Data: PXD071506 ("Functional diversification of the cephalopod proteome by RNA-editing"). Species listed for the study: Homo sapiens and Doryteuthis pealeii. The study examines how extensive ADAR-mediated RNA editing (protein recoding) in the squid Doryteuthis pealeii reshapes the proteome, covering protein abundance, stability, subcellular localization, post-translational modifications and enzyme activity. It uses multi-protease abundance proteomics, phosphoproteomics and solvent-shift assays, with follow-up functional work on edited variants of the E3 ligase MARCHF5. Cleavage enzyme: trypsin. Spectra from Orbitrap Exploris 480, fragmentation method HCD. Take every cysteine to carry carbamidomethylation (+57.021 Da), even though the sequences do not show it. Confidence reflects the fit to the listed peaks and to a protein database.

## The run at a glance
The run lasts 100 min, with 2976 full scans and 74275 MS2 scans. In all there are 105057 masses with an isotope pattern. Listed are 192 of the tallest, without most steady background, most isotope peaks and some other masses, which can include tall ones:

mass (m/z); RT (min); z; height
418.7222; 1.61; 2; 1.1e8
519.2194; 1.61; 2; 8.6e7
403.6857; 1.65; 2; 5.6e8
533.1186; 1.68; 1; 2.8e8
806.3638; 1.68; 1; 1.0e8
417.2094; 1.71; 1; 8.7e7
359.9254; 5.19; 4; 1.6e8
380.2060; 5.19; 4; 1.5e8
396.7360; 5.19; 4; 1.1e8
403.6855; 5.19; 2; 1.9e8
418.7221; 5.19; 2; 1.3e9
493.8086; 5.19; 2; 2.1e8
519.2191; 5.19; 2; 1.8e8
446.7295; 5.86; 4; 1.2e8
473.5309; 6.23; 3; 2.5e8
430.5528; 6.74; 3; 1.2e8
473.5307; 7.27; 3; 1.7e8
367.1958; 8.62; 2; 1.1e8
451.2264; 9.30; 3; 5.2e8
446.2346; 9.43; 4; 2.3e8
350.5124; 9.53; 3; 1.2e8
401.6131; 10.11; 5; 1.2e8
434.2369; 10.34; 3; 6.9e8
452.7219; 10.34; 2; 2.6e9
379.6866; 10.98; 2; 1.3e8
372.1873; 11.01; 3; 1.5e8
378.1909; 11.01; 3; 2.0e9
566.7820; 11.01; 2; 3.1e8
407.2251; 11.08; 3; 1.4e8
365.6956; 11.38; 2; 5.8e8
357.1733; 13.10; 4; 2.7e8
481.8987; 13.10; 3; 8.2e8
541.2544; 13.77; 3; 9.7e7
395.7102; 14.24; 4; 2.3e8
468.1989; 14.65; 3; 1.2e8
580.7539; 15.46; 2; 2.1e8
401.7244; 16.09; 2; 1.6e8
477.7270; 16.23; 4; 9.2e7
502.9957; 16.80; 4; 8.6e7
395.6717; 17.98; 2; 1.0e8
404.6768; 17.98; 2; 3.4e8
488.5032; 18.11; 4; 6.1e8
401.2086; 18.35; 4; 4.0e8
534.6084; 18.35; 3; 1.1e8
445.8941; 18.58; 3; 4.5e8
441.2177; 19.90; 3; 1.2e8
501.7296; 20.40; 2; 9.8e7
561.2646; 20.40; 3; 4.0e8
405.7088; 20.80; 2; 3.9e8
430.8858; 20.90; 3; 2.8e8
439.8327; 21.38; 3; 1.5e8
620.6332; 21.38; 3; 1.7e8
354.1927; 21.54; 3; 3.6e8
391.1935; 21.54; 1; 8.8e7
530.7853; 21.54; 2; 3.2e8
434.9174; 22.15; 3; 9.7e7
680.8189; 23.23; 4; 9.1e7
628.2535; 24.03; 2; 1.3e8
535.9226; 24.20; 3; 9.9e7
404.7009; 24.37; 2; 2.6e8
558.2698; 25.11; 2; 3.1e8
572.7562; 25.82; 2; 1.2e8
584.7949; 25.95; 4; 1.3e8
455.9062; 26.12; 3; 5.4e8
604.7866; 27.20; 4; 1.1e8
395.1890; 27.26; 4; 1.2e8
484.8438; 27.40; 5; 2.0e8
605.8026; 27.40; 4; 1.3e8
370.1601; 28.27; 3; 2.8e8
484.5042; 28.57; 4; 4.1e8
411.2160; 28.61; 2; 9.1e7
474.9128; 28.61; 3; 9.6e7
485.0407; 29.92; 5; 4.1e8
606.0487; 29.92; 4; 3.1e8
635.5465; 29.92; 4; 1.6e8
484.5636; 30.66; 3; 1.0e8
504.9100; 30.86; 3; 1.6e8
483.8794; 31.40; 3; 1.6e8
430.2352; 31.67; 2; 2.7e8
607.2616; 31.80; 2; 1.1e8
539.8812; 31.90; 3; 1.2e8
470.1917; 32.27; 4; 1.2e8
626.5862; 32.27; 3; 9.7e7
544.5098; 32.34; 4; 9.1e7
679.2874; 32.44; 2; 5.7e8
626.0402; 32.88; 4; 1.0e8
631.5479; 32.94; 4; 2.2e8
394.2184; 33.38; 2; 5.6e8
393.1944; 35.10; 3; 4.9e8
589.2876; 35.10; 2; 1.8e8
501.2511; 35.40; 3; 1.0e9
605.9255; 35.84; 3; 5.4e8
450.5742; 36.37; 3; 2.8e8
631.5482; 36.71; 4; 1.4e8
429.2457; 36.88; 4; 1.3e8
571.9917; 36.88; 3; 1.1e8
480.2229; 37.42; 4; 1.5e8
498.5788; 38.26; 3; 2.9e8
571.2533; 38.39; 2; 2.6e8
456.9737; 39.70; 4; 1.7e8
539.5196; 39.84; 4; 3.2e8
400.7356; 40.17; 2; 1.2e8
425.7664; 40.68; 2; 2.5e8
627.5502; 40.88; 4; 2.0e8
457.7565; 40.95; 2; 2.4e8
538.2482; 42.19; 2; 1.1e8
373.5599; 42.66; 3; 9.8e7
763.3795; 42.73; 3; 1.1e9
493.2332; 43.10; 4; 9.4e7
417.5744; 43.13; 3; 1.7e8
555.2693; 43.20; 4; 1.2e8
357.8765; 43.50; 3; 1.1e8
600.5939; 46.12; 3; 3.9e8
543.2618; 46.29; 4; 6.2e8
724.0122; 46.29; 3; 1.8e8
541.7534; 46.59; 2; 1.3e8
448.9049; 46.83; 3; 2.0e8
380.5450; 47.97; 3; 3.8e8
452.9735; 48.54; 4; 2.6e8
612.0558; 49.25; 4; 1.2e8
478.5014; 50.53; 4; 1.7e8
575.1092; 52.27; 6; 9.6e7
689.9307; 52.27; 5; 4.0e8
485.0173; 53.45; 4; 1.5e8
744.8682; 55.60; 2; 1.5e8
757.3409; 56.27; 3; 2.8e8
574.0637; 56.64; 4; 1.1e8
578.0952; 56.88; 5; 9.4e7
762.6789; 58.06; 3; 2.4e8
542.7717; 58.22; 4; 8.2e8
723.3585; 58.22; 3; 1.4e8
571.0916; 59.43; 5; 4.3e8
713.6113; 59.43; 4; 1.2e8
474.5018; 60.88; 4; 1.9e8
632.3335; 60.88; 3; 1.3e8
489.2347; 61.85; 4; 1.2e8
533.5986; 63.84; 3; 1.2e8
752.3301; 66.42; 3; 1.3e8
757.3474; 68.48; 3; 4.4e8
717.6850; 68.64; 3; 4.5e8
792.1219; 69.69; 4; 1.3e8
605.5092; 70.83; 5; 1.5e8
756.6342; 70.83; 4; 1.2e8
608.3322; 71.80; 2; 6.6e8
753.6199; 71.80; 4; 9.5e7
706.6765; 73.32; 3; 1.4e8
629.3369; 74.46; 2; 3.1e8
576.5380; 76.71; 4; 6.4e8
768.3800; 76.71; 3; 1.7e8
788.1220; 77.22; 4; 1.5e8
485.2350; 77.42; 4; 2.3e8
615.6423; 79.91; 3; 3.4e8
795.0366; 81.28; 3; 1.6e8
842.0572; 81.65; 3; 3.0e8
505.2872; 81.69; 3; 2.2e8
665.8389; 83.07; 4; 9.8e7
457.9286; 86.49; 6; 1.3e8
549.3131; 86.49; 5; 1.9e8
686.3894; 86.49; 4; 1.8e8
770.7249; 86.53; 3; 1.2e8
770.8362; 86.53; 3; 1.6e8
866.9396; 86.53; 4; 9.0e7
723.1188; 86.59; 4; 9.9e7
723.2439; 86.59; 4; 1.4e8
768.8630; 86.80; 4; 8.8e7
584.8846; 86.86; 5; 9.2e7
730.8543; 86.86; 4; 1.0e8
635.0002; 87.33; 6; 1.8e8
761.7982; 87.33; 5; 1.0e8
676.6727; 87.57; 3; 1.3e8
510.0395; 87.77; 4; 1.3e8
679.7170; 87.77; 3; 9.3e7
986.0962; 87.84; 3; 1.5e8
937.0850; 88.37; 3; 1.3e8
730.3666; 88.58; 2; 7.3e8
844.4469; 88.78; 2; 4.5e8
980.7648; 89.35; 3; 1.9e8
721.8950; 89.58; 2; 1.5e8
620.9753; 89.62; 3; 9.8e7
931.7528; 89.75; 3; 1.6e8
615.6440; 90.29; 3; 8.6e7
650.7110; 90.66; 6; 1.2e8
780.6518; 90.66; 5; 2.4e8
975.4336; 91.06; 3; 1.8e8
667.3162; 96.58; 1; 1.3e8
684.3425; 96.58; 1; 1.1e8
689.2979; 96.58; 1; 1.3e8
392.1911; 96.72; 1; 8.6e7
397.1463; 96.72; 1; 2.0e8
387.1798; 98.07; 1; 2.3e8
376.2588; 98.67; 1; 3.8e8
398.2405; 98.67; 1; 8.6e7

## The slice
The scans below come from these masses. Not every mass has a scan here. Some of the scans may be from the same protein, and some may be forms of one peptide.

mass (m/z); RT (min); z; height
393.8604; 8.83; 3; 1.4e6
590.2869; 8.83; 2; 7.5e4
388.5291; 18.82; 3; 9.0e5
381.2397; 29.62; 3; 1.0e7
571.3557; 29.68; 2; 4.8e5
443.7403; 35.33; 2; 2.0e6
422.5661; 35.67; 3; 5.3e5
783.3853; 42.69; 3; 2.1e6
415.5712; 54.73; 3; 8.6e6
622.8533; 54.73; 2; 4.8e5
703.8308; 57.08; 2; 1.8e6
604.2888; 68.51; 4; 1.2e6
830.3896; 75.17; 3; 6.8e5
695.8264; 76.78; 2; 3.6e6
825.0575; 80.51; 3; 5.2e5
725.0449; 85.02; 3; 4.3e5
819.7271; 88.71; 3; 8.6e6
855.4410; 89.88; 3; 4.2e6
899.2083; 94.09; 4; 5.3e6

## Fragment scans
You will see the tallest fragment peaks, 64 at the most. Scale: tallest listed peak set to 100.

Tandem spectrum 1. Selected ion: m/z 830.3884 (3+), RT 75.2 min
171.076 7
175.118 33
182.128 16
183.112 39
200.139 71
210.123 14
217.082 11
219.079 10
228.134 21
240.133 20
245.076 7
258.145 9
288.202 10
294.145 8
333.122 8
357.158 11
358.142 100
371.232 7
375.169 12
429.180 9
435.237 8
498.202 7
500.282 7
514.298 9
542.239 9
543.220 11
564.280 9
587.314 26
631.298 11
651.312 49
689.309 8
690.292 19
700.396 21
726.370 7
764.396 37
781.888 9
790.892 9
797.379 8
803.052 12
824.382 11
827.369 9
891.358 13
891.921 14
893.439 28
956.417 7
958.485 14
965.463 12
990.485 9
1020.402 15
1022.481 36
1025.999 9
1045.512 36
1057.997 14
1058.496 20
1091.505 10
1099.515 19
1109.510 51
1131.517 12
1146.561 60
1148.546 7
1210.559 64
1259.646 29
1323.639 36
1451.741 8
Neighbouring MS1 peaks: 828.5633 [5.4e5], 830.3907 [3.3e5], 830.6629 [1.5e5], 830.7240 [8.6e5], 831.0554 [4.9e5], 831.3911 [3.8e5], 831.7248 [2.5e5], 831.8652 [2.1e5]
Annotation:
  175.118 y1
  288.202 y2
  435.237 y3
  564.280 y4
  651.312 y5
  764.396 y6
  893.439 y7
  1022.481 y8
  1109.510 y9
  1210.559 y10
  1323.639 y11
  1451.741 y12
  726.370 y12(2+)
  790.892 y13(2+)
  891.921 y15(2+)
  965.463 y16(2+)
  1057.997 y18(2+)
  1131.517 y19(2+)
  228.134 b2
  375.169 b3
  500.282 y4-CH4SO
  587.314 y5-CH4SO
  700.396 y6-CH4SO
  958.485 y8-CH4SO
  1045.512 y9-CH4SO
  1091.505 y9-H2O
  1146.561 y10-CH4SO
  1259.646 y11-CH4SO
  781.888 y13-H2O(2+)
  1025.999 y18-CH4SO(2+)
  1099.515 y19-CH4SO(2+)
  210.123 b2-H2O
  357.158 b3-H2O
  358.142 b3-NH3
  429.180 b4-NH3
  542.239 b5-H2O
  543.220 b5-NH3
  689.309 b6-H2O
  690.292 b6-NH3
  891.358 b8-H2O
  1020.402 b9-H2O
  631.298 b11-H2O(2+)
  200.139 a2
  824.382 precursor-H2O(3+)
  217.082 internal-SE
  219.079 internal-M[Oxidation]A
  240.133 internal-EK-H2O
  245.076 internal-DE
  258.145 internal-EK
  333.122 internal-M[Oxidation]AN
  1058.496 y18(2+) 13C
Possible identities: {"QVM[Oxidation]ANFSDEKLTSEEISEM[Oxidation]IR": "confident, 99%"}
From: Squidulin (P14533, Doryteuthis pealeii)

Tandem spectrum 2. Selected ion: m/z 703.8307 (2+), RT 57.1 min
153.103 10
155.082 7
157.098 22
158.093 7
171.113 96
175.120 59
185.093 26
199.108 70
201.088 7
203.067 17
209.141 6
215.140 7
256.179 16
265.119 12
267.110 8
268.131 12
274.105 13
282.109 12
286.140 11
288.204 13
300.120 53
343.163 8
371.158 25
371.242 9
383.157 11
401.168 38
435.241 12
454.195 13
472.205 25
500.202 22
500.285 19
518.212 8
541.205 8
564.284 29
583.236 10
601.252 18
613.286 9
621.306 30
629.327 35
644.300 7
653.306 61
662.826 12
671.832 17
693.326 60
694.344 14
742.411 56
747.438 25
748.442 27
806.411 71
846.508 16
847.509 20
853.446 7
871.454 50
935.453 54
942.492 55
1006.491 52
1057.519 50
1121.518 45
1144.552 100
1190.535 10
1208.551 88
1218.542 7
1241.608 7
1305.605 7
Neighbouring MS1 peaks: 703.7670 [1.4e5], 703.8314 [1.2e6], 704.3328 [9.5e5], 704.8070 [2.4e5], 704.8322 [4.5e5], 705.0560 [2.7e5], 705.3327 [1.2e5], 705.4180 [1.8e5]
Annotation:
  175.120 y1
  288.204 y2
  435.241 y3
  564.284 y4
  693.326 y5
  806.411 y6
  935.453 y7
  1006.491 y8
  1121.518 y9
  1208.551 y10
  1305.605 y11
  653.306 y11(2+)
  199.108 b2
  286.140 b3
  401.168 b4
  472.205 b5
  601.252 b6
  158.093 y1-NH3
  371.242 y3-CH4SO
  500.285 y4-CH4SO
  629.327 y5-CH4SO
  742.411 y6-CH4SO
  871.454 y7-CH4SO
  942.492 y8-CH4SO
  1057.519 y9-CH4SO
  1144.552 y10-CH4SO
  1190.535 y10-H2O
  1241.608 y11-CH4SO
  621.306 y11-CH4SO(2+)
  644.300 y11-H2O(2+)
  268.131 b3-H2O
  383.157 b4-H2O
  454.195 b5-H2O
  583.236 b6-H2O
  171.113 a2
  671.832 precursor-CH4SO(2+)
  157.098 internal-PS-CO
  185.093 internal-PS
  201.088 internal-AE
  203.067 internal-SD
  274.105 internal-SDA
  282.109 internal-PSD-H2O
  300.120 internal-PSD
  371.158 internal-PSDA
  500.202 internal-PSDAE
  613.286 internal-PSDAEL
Possible identities: {"TPSDAELEEM[Oxidation]IR": "fairly confident, 90%"}
From: Squidulin (P14533, Doryteuthis pealeii)

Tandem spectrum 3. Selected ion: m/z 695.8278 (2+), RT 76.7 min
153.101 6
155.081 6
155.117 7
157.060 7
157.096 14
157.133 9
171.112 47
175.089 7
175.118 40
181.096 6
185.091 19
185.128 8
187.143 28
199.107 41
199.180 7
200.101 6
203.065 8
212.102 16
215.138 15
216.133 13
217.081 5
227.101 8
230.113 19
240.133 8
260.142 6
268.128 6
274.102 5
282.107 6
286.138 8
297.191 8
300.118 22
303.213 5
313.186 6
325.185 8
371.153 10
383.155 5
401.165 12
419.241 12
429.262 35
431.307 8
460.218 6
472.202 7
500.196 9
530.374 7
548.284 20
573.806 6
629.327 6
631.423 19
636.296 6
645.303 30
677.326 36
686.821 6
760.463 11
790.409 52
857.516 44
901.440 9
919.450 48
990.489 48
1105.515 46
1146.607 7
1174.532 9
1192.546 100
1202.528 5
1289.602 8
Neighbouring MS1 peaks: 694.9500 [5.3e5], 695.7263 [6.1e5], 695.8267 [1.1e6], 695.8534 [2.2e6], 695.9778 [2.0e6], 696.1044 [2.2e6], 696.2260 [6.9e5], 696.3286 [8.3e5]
Relative to scan 2, the neutral mass is about 16.01 Da lighter. The peaks in common include that scan's b2, b3, b4, b5 and y1. Moved by the same mass: scan 2's y3 to 419.241, y4 to 548.284, y5 to 677.326, y6 to 790.409, y7 to 919.450.
Annotation:
  175.118 y1
  419.241 y3
  548.284 y4
  677.326 y5
  790.409 y6
  919.450 y7
  990.489 y8
  1105.515 y9
  1192.546 y10
  1289.602 y11
  645.303 y11(2+)
  199.107 b2
  286.138 b3
  401.165 b4
  472.202 b5
  901.440 y7-H2O
  1174.532 y10-H2O
  636.296 y11-H2O(2+)
  181.096 b2-H2O
  268.128 b3-H2O
  383.155 b4-H2O
  171.112 a2
  686.821 precursor-H2O(2+)
  157.096 internal-PS-CO
  185.091 internal-PS
  203.065 internal-SD
  274.102 internal-SDA
  282.107 internal-PSD-H2O
  300.118 internal-PSD
  371.153 internal-PSDA
  500.196 internal-PSDAE
Possible identities: {"TPSDAELEEMIR": "confident, 99%"}
From: Squidulin (P14533, Doryteuthis pealeii)

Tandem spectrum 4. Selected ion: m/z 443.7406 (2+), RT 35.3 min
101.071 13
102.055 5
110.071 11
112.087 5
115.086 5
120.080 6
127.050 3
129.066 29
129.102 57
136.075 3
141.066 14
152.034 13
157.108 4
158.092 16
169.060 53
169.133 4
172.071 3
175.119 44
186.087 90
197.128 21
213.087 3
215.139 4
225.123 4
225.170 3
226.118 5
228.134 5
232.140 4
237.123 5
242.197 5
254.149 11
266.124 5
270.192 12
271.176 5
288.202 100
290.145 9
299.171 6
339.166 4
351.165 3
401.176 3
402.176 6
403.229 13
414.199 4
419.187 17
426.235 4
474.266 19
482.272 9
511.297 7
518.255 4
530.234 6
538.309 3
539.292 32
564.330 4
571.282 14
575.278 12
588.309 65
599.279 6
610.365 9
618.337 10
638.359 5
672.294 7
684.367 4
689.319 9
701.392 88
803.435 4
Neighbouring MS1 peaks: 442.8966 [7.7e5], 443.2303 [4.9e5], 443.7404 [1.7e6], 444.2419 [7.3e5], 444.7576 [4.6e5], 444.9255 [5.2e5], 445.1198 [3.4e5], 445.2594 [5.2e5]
Annotation:
  175.119 y1
  290.145 y2
  403.229 y3
  474.266 y4
  588.309 y5
  701.392 y6
  186.087 b2
  299.171 b3
  157.108 y1-H2O
  571.282 y5-NH3
  684.367 y6-NH3
  169.060 b2-NH3
  158.092 a2
  271.176 a3
  228.134 internal-NL
  414.199 internal-NALD
  112.087 imm. R-NH3
Possible identities: {"ANLNALDR": "fairly confident, 95%"}
From: POTE ankyrin domain family member E (POTEE, Q6S8J3, Homo sapiens) (or a close relative)

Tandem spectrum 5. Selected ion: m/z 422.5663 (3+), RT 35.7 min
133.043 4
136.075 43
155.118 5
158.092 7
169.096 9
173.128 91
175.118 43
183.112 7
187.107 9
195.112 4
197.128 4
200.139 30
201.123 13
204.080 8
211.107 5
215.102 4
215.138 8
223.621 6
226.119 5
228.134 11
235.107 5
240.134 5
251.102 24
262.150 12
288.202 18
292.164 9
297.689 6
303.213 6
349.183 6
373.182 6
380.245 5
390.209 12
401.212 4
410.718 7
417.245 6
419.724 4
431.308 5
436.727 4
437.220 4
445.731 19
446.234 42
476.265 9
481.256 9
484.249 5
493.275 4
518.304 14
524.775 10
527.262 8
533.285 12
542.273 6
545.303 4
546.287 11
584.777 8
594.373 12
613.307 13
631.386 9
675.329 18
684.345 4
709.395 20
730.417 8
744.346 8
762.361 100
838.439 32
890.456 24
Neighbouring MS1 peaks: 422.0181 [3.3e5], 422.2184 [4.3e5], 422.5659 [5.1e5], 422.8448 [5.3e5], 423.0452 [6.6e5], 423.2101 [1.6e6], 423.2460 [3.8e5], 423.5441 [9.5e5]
Annotation:
  175.118 y1
  303.213 y2
  431.308 y3
  594.373 y4
  297.689 y4(2+)
  709.395 y5
  838.439 y6
  419.724 y6(2+)
  476.265 y7(2+)
  533.285 y8(2+)
  201.123 b2
  546.287 b9(2+)
  158.092 y1-NH3
  410.718 y6-H2O(2+)
  524.775 y8-NH3(2+)
  183.112 b2-H2O
  173.128 a2
  136.075 imm. Y
Possible identities: {"SLNLEDYKKR": "confident, 99%"}
From: RNA polymerase-associated protein RTF1 homolog (RTF1, Q92541, Homo sapiens)

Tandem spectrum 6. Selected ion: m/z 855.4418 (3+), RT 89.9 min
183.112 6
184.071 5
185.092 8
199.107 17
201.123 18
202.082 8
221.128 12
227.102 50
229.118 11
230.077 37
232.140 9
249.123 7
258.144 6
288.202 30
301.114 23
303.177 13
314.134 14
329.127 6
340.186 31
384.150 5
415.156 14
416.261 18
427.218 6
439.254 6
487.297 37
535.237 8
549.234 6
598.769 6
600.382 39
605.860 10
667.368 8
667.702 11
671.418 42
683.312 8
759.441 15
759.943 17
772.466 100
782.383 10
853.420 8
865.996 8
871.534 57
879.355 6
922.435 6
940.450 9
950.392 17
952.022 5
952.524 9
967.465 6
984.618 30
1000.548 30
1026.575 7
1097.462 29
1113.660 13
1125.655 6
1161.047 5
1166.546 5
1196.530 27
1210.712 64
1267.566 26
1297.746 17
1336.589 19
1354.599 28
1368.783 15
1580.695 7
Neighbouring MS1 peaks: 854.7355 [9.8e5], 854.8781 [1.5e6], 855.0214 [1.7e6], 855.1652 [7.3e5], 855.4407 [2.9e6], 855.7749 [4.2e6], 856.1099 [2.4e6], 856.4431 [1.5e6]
Annotation:
  1026.575 y9
  1125.655 y10
  1297.746 y12
  950.392 b8
  1097.462 b9
  1267.566 b11
Possible identities: {"FPVDLS[Phospho]NPFAVATVLNQEPGKLK": "fairly confident, 85%"}
From: Cilia- and flagella-associated protein 221 (CFAP221, Q4G0U5, Homo sapiens)

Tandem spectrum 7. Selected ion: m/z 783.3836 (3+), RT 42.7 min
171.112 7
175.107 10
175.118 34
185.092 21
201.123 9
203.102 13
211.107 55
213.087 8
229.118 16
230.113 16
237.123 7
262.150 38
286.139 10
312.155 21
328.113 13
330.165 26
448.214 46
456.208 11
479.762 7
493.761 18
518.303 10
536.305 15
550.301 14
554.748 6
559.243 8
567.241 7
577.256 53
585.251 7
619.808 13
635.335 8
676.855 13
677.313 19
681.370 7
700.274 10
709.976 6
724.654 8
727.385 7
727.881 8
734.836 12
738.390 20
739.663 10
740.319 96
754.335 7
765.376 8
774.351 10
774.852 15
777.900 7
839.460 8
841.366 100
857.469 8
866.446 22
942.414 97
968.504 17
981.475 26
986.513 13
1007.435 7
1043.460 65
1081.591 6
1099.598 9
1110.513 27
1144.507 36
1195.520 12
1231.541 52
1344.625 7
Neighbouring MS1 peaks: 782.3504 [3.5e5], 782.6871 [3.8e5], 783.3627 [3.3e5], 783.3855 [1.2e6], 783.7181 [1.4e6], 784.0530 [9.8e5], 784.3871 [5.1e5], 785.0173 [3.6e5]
Annotation: none made
Possible identities: no peptide assigned

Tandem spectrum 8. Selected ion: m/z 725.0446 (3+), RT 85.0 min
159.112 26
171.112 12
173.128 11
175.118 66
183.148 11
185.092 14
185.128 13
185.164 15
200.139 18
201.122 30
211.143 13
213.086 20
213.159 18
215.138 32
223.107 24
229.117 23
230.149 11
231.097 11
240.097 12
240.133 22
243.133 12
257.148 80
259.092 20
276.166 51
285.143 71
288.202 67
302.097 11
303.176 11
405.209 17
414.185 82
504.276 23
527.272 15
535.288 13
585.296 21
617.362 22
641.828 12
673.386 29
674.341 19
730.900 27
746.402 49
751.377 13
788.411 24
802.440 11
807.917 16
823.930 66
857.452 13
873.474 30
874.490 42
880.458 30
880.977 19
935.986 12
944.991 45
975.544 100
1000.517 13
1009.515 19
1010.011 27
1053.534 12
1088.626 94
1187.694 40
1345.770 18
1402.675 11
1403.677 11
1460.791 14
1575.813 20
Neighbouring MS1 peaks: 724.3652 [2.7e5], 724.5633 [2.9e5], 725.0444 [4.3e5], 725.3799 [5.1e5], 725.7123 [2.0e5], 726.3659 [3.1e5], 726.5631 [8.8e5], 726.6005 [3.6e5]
Annotation: none made
Possible identities: unknown

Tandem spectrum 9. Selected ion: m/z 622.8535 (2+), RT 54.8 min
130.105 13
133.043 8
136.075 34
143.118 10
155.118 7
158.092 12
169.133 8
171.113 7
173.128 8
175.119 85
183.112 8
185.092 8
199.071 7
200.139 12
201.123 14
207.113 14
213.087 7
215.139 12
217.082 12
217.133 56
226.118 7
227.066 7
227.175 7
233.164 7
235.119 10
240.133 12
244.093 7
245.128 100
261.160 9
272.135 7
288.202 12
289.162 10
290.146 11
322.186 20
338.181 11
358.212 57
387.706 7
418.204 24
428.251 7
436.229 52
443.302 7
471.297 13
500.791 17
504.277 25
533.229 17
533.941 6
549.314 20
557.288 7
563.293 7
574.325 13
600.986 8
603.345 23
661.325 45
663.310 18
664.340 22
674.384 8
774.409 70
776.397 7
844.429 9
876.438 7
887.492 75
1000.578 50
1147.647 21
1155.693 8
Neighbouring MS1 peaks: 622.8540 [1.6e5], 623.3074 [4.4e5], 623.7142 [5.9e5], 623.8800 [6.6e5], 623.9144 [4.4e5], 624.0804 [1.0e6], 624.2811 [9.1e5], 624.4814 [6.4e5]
Annotation:
  175.119 y1
  290.146 y2
  418.204 y3
  533.229 y4
  661.325 y5
  774.409 y6
  387.706 y6(2+)
  887.492 y7
  1000.578 y8
  500.791 y8(2+)
  1147.647 y9
  574.325 y9(2+)
  245.128 b2
  358.212 b3
  471.297 b4
  158.092 y1-NH3
  272.135 y2-H2O
  217.133 a2
  443.302 a4
  227.175 internal-LI
  233.164 internal-FL-CO
  244.093 internal-DQ
  261.160 internal-FL
Possible identities: {"PFLIIKDQDR": "confident, 99%"}
From: T-complex protein 1 subunit epsilon (CCT5, P48643, Homo sapiens)

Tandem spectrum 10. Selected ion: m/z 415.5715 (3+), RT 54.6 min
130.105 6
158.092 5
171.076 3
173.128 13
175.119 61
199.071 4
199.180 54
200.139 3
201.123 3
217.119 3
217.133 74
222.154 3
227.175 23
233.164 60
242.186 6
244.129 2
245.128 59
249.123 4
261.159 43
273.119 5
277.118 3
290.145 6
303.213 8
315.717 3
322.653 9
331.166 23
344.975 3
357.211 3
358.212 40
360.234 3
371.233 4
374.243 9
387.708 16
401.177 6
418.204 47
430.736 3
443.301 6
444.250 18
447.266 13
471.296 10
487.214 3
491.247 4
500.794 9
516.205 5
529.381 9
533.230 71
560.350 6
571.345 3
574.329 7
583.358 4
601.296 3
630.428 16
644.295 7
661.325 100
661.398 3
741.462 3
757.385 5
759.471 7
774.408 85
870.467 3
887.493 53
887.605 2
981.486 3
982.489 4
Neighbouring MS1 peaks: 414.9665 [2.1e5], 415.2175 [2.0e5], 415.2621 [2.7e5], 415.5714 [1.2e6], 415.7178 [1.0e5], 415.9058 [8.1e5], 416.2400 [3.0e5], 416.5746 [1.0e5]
Same neutral mass as scan 9, in a different charge state and at about the same time. Recurring here: that scan's y3, y4, y5, y6, y6(2+), y7, y8(2+) and y9(2+).
Annotation:
  175.119 y1
  290.145 y2
  418.204 y3
  533.230 y4
  661.325 y5
  331.166 y5(2+)
  774.408 y6
  387.708 y6(2+)
  887.493 y7
  444.250 y7(2+)
  500.794 y8(2+)
  574.329 y9(2+)
  245.128 b2
  358.212 b3
  471.296 b4
  158.092 y1-NH3
  273.119 y2-NH3
  401.177 y3-NH3
  516.205 y4-NH3
  644.295 y5-NH3
  322.653 y5-NH3(2+)
  757.385 y6-NH3
  870.467 y7-NH3
  217.133 a2
  443.301 a4
  199.180 internal-LI-CO
  227.175 internal-LI
  233.164 internal-FL-CO
  242.186 internal-IK
  244.129 internal-KD
  261.159 internal-FL
  357.211 internal-IKD
  374.243 internal-FLI
  487.214 internal-KDQD
Possible identities: {"PFLIIKDQDR": "confident, 99%"}
From: T-complex protein 1 subunit epsilon (CCT5, P48643, Homo sapiens)

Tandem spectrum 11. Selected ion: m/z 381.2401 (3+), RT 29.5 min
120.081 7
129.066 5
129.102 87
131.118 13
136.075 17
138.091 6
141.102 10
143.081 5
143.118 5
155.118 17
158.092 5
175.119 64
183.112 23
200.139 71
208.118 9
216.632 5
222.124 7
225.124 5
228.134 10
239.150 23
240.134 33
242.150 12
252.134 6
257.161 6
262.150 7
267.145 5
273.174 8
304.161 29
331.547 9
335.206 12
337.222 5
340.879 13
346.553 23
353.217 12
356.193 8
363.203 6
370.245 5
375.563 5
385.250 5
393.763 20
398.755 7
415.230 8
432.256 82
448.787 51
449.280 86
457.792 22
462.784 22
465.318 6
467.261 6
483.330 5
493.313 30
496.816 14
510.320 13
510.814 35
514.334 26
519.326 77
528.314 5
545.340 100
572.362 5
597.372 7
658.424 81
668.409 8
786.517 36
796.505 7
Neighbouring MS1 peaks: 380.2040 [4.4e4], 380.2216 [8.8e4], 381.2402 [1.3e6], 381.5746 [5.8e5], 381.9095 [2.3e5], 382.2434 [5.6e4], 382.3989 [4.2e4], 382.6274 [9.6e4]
Annotation:
  175.119 y1
  304.161 y2
  432.256 y3
  216.632 y3(2+)
  545.340 y4
  273.174 y4(2+)
  658.424 y5
  786.517 y6
  393.763 y6(2+)
  457.792 y7(2+)
  514.334 y8(2+)
  228.134 b2
  356.193 b3
  597.372 b5
  158.092 y1-NH3
  415.230 y3-NH3
  208.118 y3-NH3(2+)
  528.314 y4-NH3
  385.250 y6-NH3(2+)
  448.787 y7-H2O(2+)
  449.280 y7-NH3(2+)
  467.261 b4-NH3
  200.139 a2
  375.563 precursor-NH3(3+)
  242.150 internal-LQ
  257.161 internal-QK
  370.245 internal-LQK
  483.330 internal-LQKI
Possible identities: {"NLQKIIKER": "confident, 99%"}
From: Spectrin alpha chain, non-erythrocytic 1 (SPTAN1, Q13813, Homo sapiens)

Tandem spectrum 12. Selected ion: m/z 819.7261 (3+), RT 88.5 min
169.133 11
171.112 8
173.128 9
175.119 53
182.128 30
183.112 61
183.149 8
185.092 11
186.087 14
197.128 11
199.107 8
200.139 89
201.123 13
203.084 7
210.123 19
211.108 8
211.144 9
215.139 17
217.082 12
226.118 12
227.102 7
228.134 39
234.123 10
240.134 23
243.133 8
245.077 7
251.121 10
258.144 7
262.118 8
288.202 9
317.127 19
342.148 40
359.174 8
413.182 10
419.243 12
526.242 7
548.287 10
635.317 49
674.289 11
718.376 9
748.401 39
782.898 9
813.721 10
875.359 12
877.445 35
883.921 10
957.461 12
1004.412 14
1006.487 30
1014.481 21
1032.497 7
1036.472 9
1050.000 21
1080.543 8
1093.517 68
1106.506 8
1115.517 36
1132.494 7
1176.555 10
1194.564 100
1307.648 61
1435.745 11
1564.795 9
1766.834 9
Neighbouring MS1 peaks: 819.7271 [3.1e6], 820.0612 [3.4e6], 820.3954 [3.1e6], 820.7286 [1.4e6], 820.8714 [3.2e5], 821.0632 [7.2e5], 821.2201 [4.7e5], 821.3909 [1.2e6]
Against scan 1, the neutral mass is about 31.99 Da lighter. Shared peaks include that scan's b2, y1 and y2. Shifted by that mass, divided by the ion's charge: that scan's y19(2+) to 1115.517.
Annotation:
  175.119 y1
  288.202 y2
  419.243 y3
  210.123 y3(2+)
  548.287 y4
  635.317 y5
  748.401 y6
  877.445 y7
  1006.487 y8
  1093.517 y9
  1194.564 y10
  1307.648 y11
  1435.745 y12
  718.376 y12(2+)
  1564.795 y13
  782.898 y13(2+)
  1766.834 y15
  883.921 y15(2+)
  957.461 y16(2+)
  1014.481 y17(2+)
  1050.000 y18(2+)
  1115.517 y19(2+)
  228.134 b2
  359.174 b3
  1176.555 y10-H2O
  1106.506 y19-H2O(2+)
  211.108 b2-NH3
  342.148 b3-NH3
  413.182 b4-NH3
  526.242 b5-H2O
  674.289 b6-NH3
  1004.412 b9-H2O
  200.139 a2
  813.721 precursor-H2O(3+)
  173.128 internal-IS-CO
  183.112 internal-IS-H2O
  186.087 internal-AN
  197.128 internal-LT-H2O
  201.123 internal-IS
  203.084 internal-MA
  215.139 internal-LT
  217.082 internal-SE
  234.123 internal-NF-CO
  240.134 internal-EK-H2O
  243.133 internal-EI
  245.077 internal-DE
  258.144 internal-EK
  262.118 internal-NF
  317.127 internal-MAN
Possible identities: {"QVMANFSDEKLTSEEISEMIR": "confident, 99%"}
From: Squidulin (P14533, Doryteuthis pealeii)

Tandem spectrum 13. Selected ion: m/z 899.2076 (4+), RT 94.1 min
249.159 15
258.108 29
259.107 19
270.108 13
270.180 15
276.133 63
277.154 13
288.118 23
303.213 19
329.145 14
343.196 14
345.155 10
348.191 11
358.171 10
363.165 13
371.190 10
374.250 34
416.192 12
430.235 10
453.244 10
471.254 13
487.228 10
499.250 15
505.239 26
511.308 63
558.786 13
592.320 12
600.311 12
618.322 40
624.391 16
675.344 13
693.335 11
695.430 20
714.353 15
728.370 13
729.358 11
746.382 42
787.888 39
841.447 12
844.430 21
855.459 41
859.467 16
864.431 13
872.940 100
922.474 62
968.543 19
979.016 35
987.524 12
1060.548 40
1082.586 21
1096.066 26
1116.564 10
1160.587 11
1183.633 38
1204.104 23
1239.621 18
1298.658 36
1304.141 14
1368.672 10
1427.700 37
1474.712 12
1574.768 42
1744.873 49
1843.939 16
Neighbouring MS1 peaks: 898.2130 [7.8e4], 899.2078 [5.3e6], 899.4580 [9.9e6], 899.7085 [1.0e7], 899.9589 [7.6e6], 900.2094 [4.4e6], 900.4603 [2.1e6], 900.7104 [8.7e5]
Annotation:
  303.213 y2
  374.250 y3
  511.308 y4
  624.391 y5
  695.430 y6
  855.459 y7
  968.543 y8
  1082.586 y9
  1183.633 y10
  592.320 y10(2+)
  1298.658 y11
  1427.700 y12
  714.353 y12(2+)
  1574.768 y13
  787.888 y13(2+)
  844.430 y14(2+)
  1744.873 y15
  872.940 y15(2+)
  1843.939 y16
  922.474 y16(2+)
  979.016 y17(2+)
  1060.548 y18(2+)
  1096.066 y19(2+)
  1160.587 y20(2+)
  1204.104 y21(2+)
  1239.621 y22(2+)
  1304.141 y23(2+)
  276.133 b2
  363.165 b3
  505.239 b5
  618.322 b6
  675.344 b7
  746.382 b8
  859.467 b9
  987.524 b10
  1116.564 b11
  1474.712 b15
  864.431 y15-NH3(2+)
  259.107 b2-NH3
  345.155 b3-H2O
  416.192 b4-H2O
  487.228 b5-H2O
  600.311 b6-H2O
  728.370 b8-H2O
  729.358 b8-NH3
  841.447 b9-H2O
  249.159 internal-YL-CO
  258.108 internal-QE
  270.108 internal-EAS-H2O
  270.180 internal-LVG
  277.154 internal-YL
  288.118 internal-EAS
  329.145 internal-QEA
  343.196 internal-SAAI
  348.191 internal-AYL
  358.171 internal-QSAA
  371.190 internal-LQE
Possible identities: {"FQSAAIGALQEASEAYLVGLFEDTNLCAIHAKR": "confident, 99%"}
From: Histone H3.3 (H3-3A, P84243, Homo sapiens)

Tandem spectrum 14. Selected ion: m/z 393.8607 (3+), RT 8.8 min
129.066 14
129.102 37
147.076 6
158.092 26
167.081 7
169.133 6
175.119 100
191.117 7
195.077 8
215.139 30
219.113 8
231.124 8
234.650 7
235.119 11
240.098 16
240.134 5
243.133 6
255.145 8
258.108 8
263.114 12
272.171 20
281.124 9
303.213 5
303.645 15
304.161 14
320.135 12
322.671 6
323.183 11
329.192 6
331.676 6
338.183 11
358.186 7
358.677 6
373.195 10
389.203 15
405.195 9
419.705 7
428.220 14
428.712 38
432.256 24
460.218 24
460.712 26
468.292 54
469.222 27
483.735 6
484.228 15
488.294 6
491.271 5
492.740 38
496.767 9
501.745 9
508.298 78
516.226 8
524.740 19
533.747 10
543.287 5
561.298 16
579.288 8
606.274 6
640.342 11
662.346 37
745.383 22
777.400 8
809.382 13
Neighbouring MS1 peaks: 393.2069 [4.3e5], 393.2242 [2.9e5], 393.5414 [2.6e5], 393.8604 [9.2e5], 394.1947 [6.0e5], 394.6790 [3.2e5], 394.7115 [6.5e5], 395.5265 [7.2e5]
Annotation:
  175.119 y1
  304.161 y2
  432.256 y3
  561.298 y4
  662.346 y5
  331.676 y5(2+)
  809.382 y6
  405.195 y6(2+)
  469.222 y7(2+)
  533.747 y8(2+)
  243.133 b2
  158.092 y1-NH3
  543.287 y4-H2O
  322.671 y5-H2O(2+)
  745.383 y6-CH4SO
  373.195 y6-CH4SO(2+)
  460.218 y7-H2O(2+)
  460.712 y7-NH3(2+)
  501.745 y8-CH4SO(2+)
  524.740 y8-H2O(2+)
  215.139 a2
Possible identities: {"LEQM[Oxidation]TEKER": "confident, 99%"}
From: RNA polymerase-associated protein RTF1 homolog (RTF1, Q92541, Homo sapiens)

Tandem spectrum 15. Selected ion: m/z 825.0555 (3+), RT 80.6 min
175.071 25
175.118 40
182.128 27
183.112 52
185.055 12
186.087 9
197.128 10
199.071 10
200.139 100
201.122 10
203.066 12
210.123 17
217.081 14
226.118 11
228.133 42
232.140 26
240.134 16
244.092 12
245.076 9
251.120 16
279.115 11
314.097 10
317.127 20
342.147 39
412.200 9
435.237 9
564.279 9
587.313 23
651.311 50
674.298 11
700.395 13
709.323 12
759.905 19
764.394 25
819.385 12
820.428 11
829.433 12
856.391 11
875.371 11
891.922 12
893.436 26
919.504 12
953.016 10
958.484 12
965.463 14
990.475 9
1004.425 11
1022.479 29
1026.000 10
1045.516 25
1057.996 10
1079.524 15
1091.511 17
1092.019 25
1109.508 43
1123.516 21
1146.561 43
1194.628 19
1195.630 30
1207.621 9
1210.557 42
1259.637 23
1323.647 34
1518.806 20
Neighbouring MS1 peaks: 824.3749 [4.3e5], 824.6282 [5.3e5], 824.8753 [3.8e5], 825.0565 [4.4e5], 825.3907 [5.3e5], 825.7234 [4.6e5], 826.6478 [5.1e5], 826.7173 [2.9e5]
Against scan 1, this peptide measures about 16.00 Da lighter. The peaks in common include scan 1's y7, y8, y9, y10, y11, y15(2+), y16(2+) and y18(2+). Moved by the same mass, divided by the ion's charge: scan 1's y19(2+) to 1123.516.
Annotation:
  175.118 y1
  435.237 y3
  564.279 y4
  651.311 y5
  764.394 y6
  893.436 y7
  1022.479 y8
  1109.508 y9
  1210.557 y10
  1323.647 y11
  891.922 y15(2+)
  965.463 y16(2+)
  1057.996 y18(2+)
  1123.516 y19(2+)
  228.133 b2
  587.313 y5-CH4SO
  700.395 y6-CH4SO
  958.484 y8-CH4SO
  1045.516 y9-CH4SO
  1146.561 y10-CH4SO
  1259.637 y11-CH4SO
  1026.000 y18-CH4SO(2+)
  1091.511 y19-CH4SO(2+)
  210.123 b2-H2O
  342.147 b3-NH3
  412.200 b4-H2O
  674.298 b6-NH3
  875.371 b8-H2O
  200.139 a2
  819.385 precursor-NH3(3+)
  175.071 internal-SD-CO
  183.112 internal-IS-H2O
  185.055 internal-SD-H2O
  186.087 internal-AN
  199.071 internal-SE-H2O
  201.122 internal-IS
  203.066 internal-SD
  217.081 internal-SE
  245.076 internal-DE
  317.127 internal-MAN
  1092.019 y19-CH4SO(2+) 13C
Possible identities: {"QVMANFSDEKLTSEEISEM[Oxidation]IR": "confident, 99%"}
From: Squidulin (P14533, Doryteuthis pealeii)

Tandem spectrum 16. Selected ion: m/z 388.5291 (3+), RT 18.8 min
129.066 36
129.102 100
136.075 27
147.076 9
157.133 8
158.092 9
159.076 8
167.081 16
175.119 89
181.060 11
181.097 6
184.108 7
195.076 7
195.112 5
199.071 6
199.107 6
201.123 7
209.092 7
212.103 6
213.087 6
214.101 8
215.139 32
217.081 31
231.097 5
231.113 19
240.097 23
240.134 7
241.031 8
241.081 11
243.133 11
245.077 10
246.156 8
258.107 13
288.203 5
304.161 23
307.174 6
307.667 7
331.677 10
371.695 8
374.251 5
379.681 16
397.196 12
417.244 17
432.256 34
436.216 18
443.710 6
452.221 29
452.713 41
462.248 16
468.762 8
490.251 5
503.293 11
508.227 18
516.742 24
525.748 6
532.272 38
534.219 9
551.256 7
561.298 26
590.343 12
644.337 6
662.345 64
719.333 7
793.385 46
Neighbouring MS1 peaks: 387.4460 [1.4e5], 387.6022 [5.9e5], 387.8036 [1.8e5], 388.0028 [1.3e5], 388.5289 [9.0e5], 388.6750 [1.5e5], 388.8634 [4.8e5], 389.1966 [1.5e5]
Relative to scan 14, this peptide measures about 15.99 Da lighter. The peaks in common include that scan's b2, y1, y2, y3, y4, y5 and y5(2+). Moved by the same mass, divided by the ion's charge: that scan's y6 to 793.385, y6(2+) to 397.196, y8(2+) to 525.748.
Annotation:
  175.119 y1
  304.161 y2
  432.256 y3
  561.298 y4
  662.345 y5
  331.677 y5(2+)
  793.385 y6
  397.196 y6(2+)
  525.748 y8(2+)
  243.133 b2
  158.092 y1-NH3
  644.337 y5-H2O
  452.221 y7-H2O(2+)
  452.713 y7-NH3(2+)
  516.742 y8-H2O(2+)
  215.139 a2
  213.087 internal-TE-H2O
  231.097 internal-TE
  240.097 internal-EQ-H2O
  258.107 internal-EQ
Possible identities: {"LEQMTEKER": "confident, 99%"}
From: RNA polymerase-associated protein RTF1 homolog (RTF1, Q92541, Homo sapiens)

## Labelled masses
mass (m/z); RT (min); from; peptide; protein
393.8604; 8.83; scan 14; LEQM[Oxidation]TEKER; RTF1
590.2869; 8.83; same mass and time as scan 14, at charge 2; LEQM[Oxidation]TEKER; RTF1
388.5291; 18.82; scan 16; LEQMTEKER; RTF1
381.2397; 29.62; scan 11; NLQKIIKER; SPTAN1
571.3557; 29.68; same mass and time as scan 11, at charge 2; NLQKIIKER; SPTAN1
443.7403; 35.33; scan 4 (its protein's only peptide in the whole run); ANLNALDR; POTEE (or a close relative) (rests on one peptide)
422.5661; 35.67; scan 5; SLNLEDYKKR; RTF1
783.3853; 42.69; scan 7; unlabelled; -
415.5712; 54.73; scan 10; PFLIIKDQDR; CCT5
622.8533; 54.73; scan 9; PFLIIKDQDR; CCT5
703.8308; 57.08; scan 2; TPSDAELEEM[Oxidation]IR; Squidulin (P14533)
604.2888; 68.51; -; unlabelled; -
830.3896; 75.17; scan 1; QVM[Oxidation]ANFSDEKLTSEEISEM[Oxidation]IR; Squidulin (P14533)
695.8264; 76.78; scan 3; TPSDAELEEMIR; Squidulin (P14533)
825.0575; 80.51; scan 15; QVMANFSDEKLTSEEISEM[Oxidation]IR; Squidulin (P14533)
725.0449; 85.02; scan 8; unlabelled; -
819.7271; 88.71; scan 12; QVMANFSDEKLTSEEISEMIR; Squidulin (P14533)
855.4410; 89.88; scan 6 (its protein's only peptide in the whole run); FPVDLS[Phospho]NPFAVATVLNQEPGKLK; CFAP221 (rests on one peptide)
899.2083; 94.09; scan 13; FQSAAIGALQEASEAYLVGLFEDTNLCAIHAKR; H3-3A

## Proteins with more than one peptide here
- Scans 1, 2, 3, 12 and 15: 2 peptides of Squidulin (P14533, Doryteuthis pealeii). These scans cover residues 42-53 and 107-127 of its 149 residues.
- Scans 5, 14 and 16: 2 peptides of RNA polymerase-associated protein RTF1 homolog (RTF1, Q92541, Homo sapiens). These scans cover residues 196-204 and 697-706 of its 710 residues.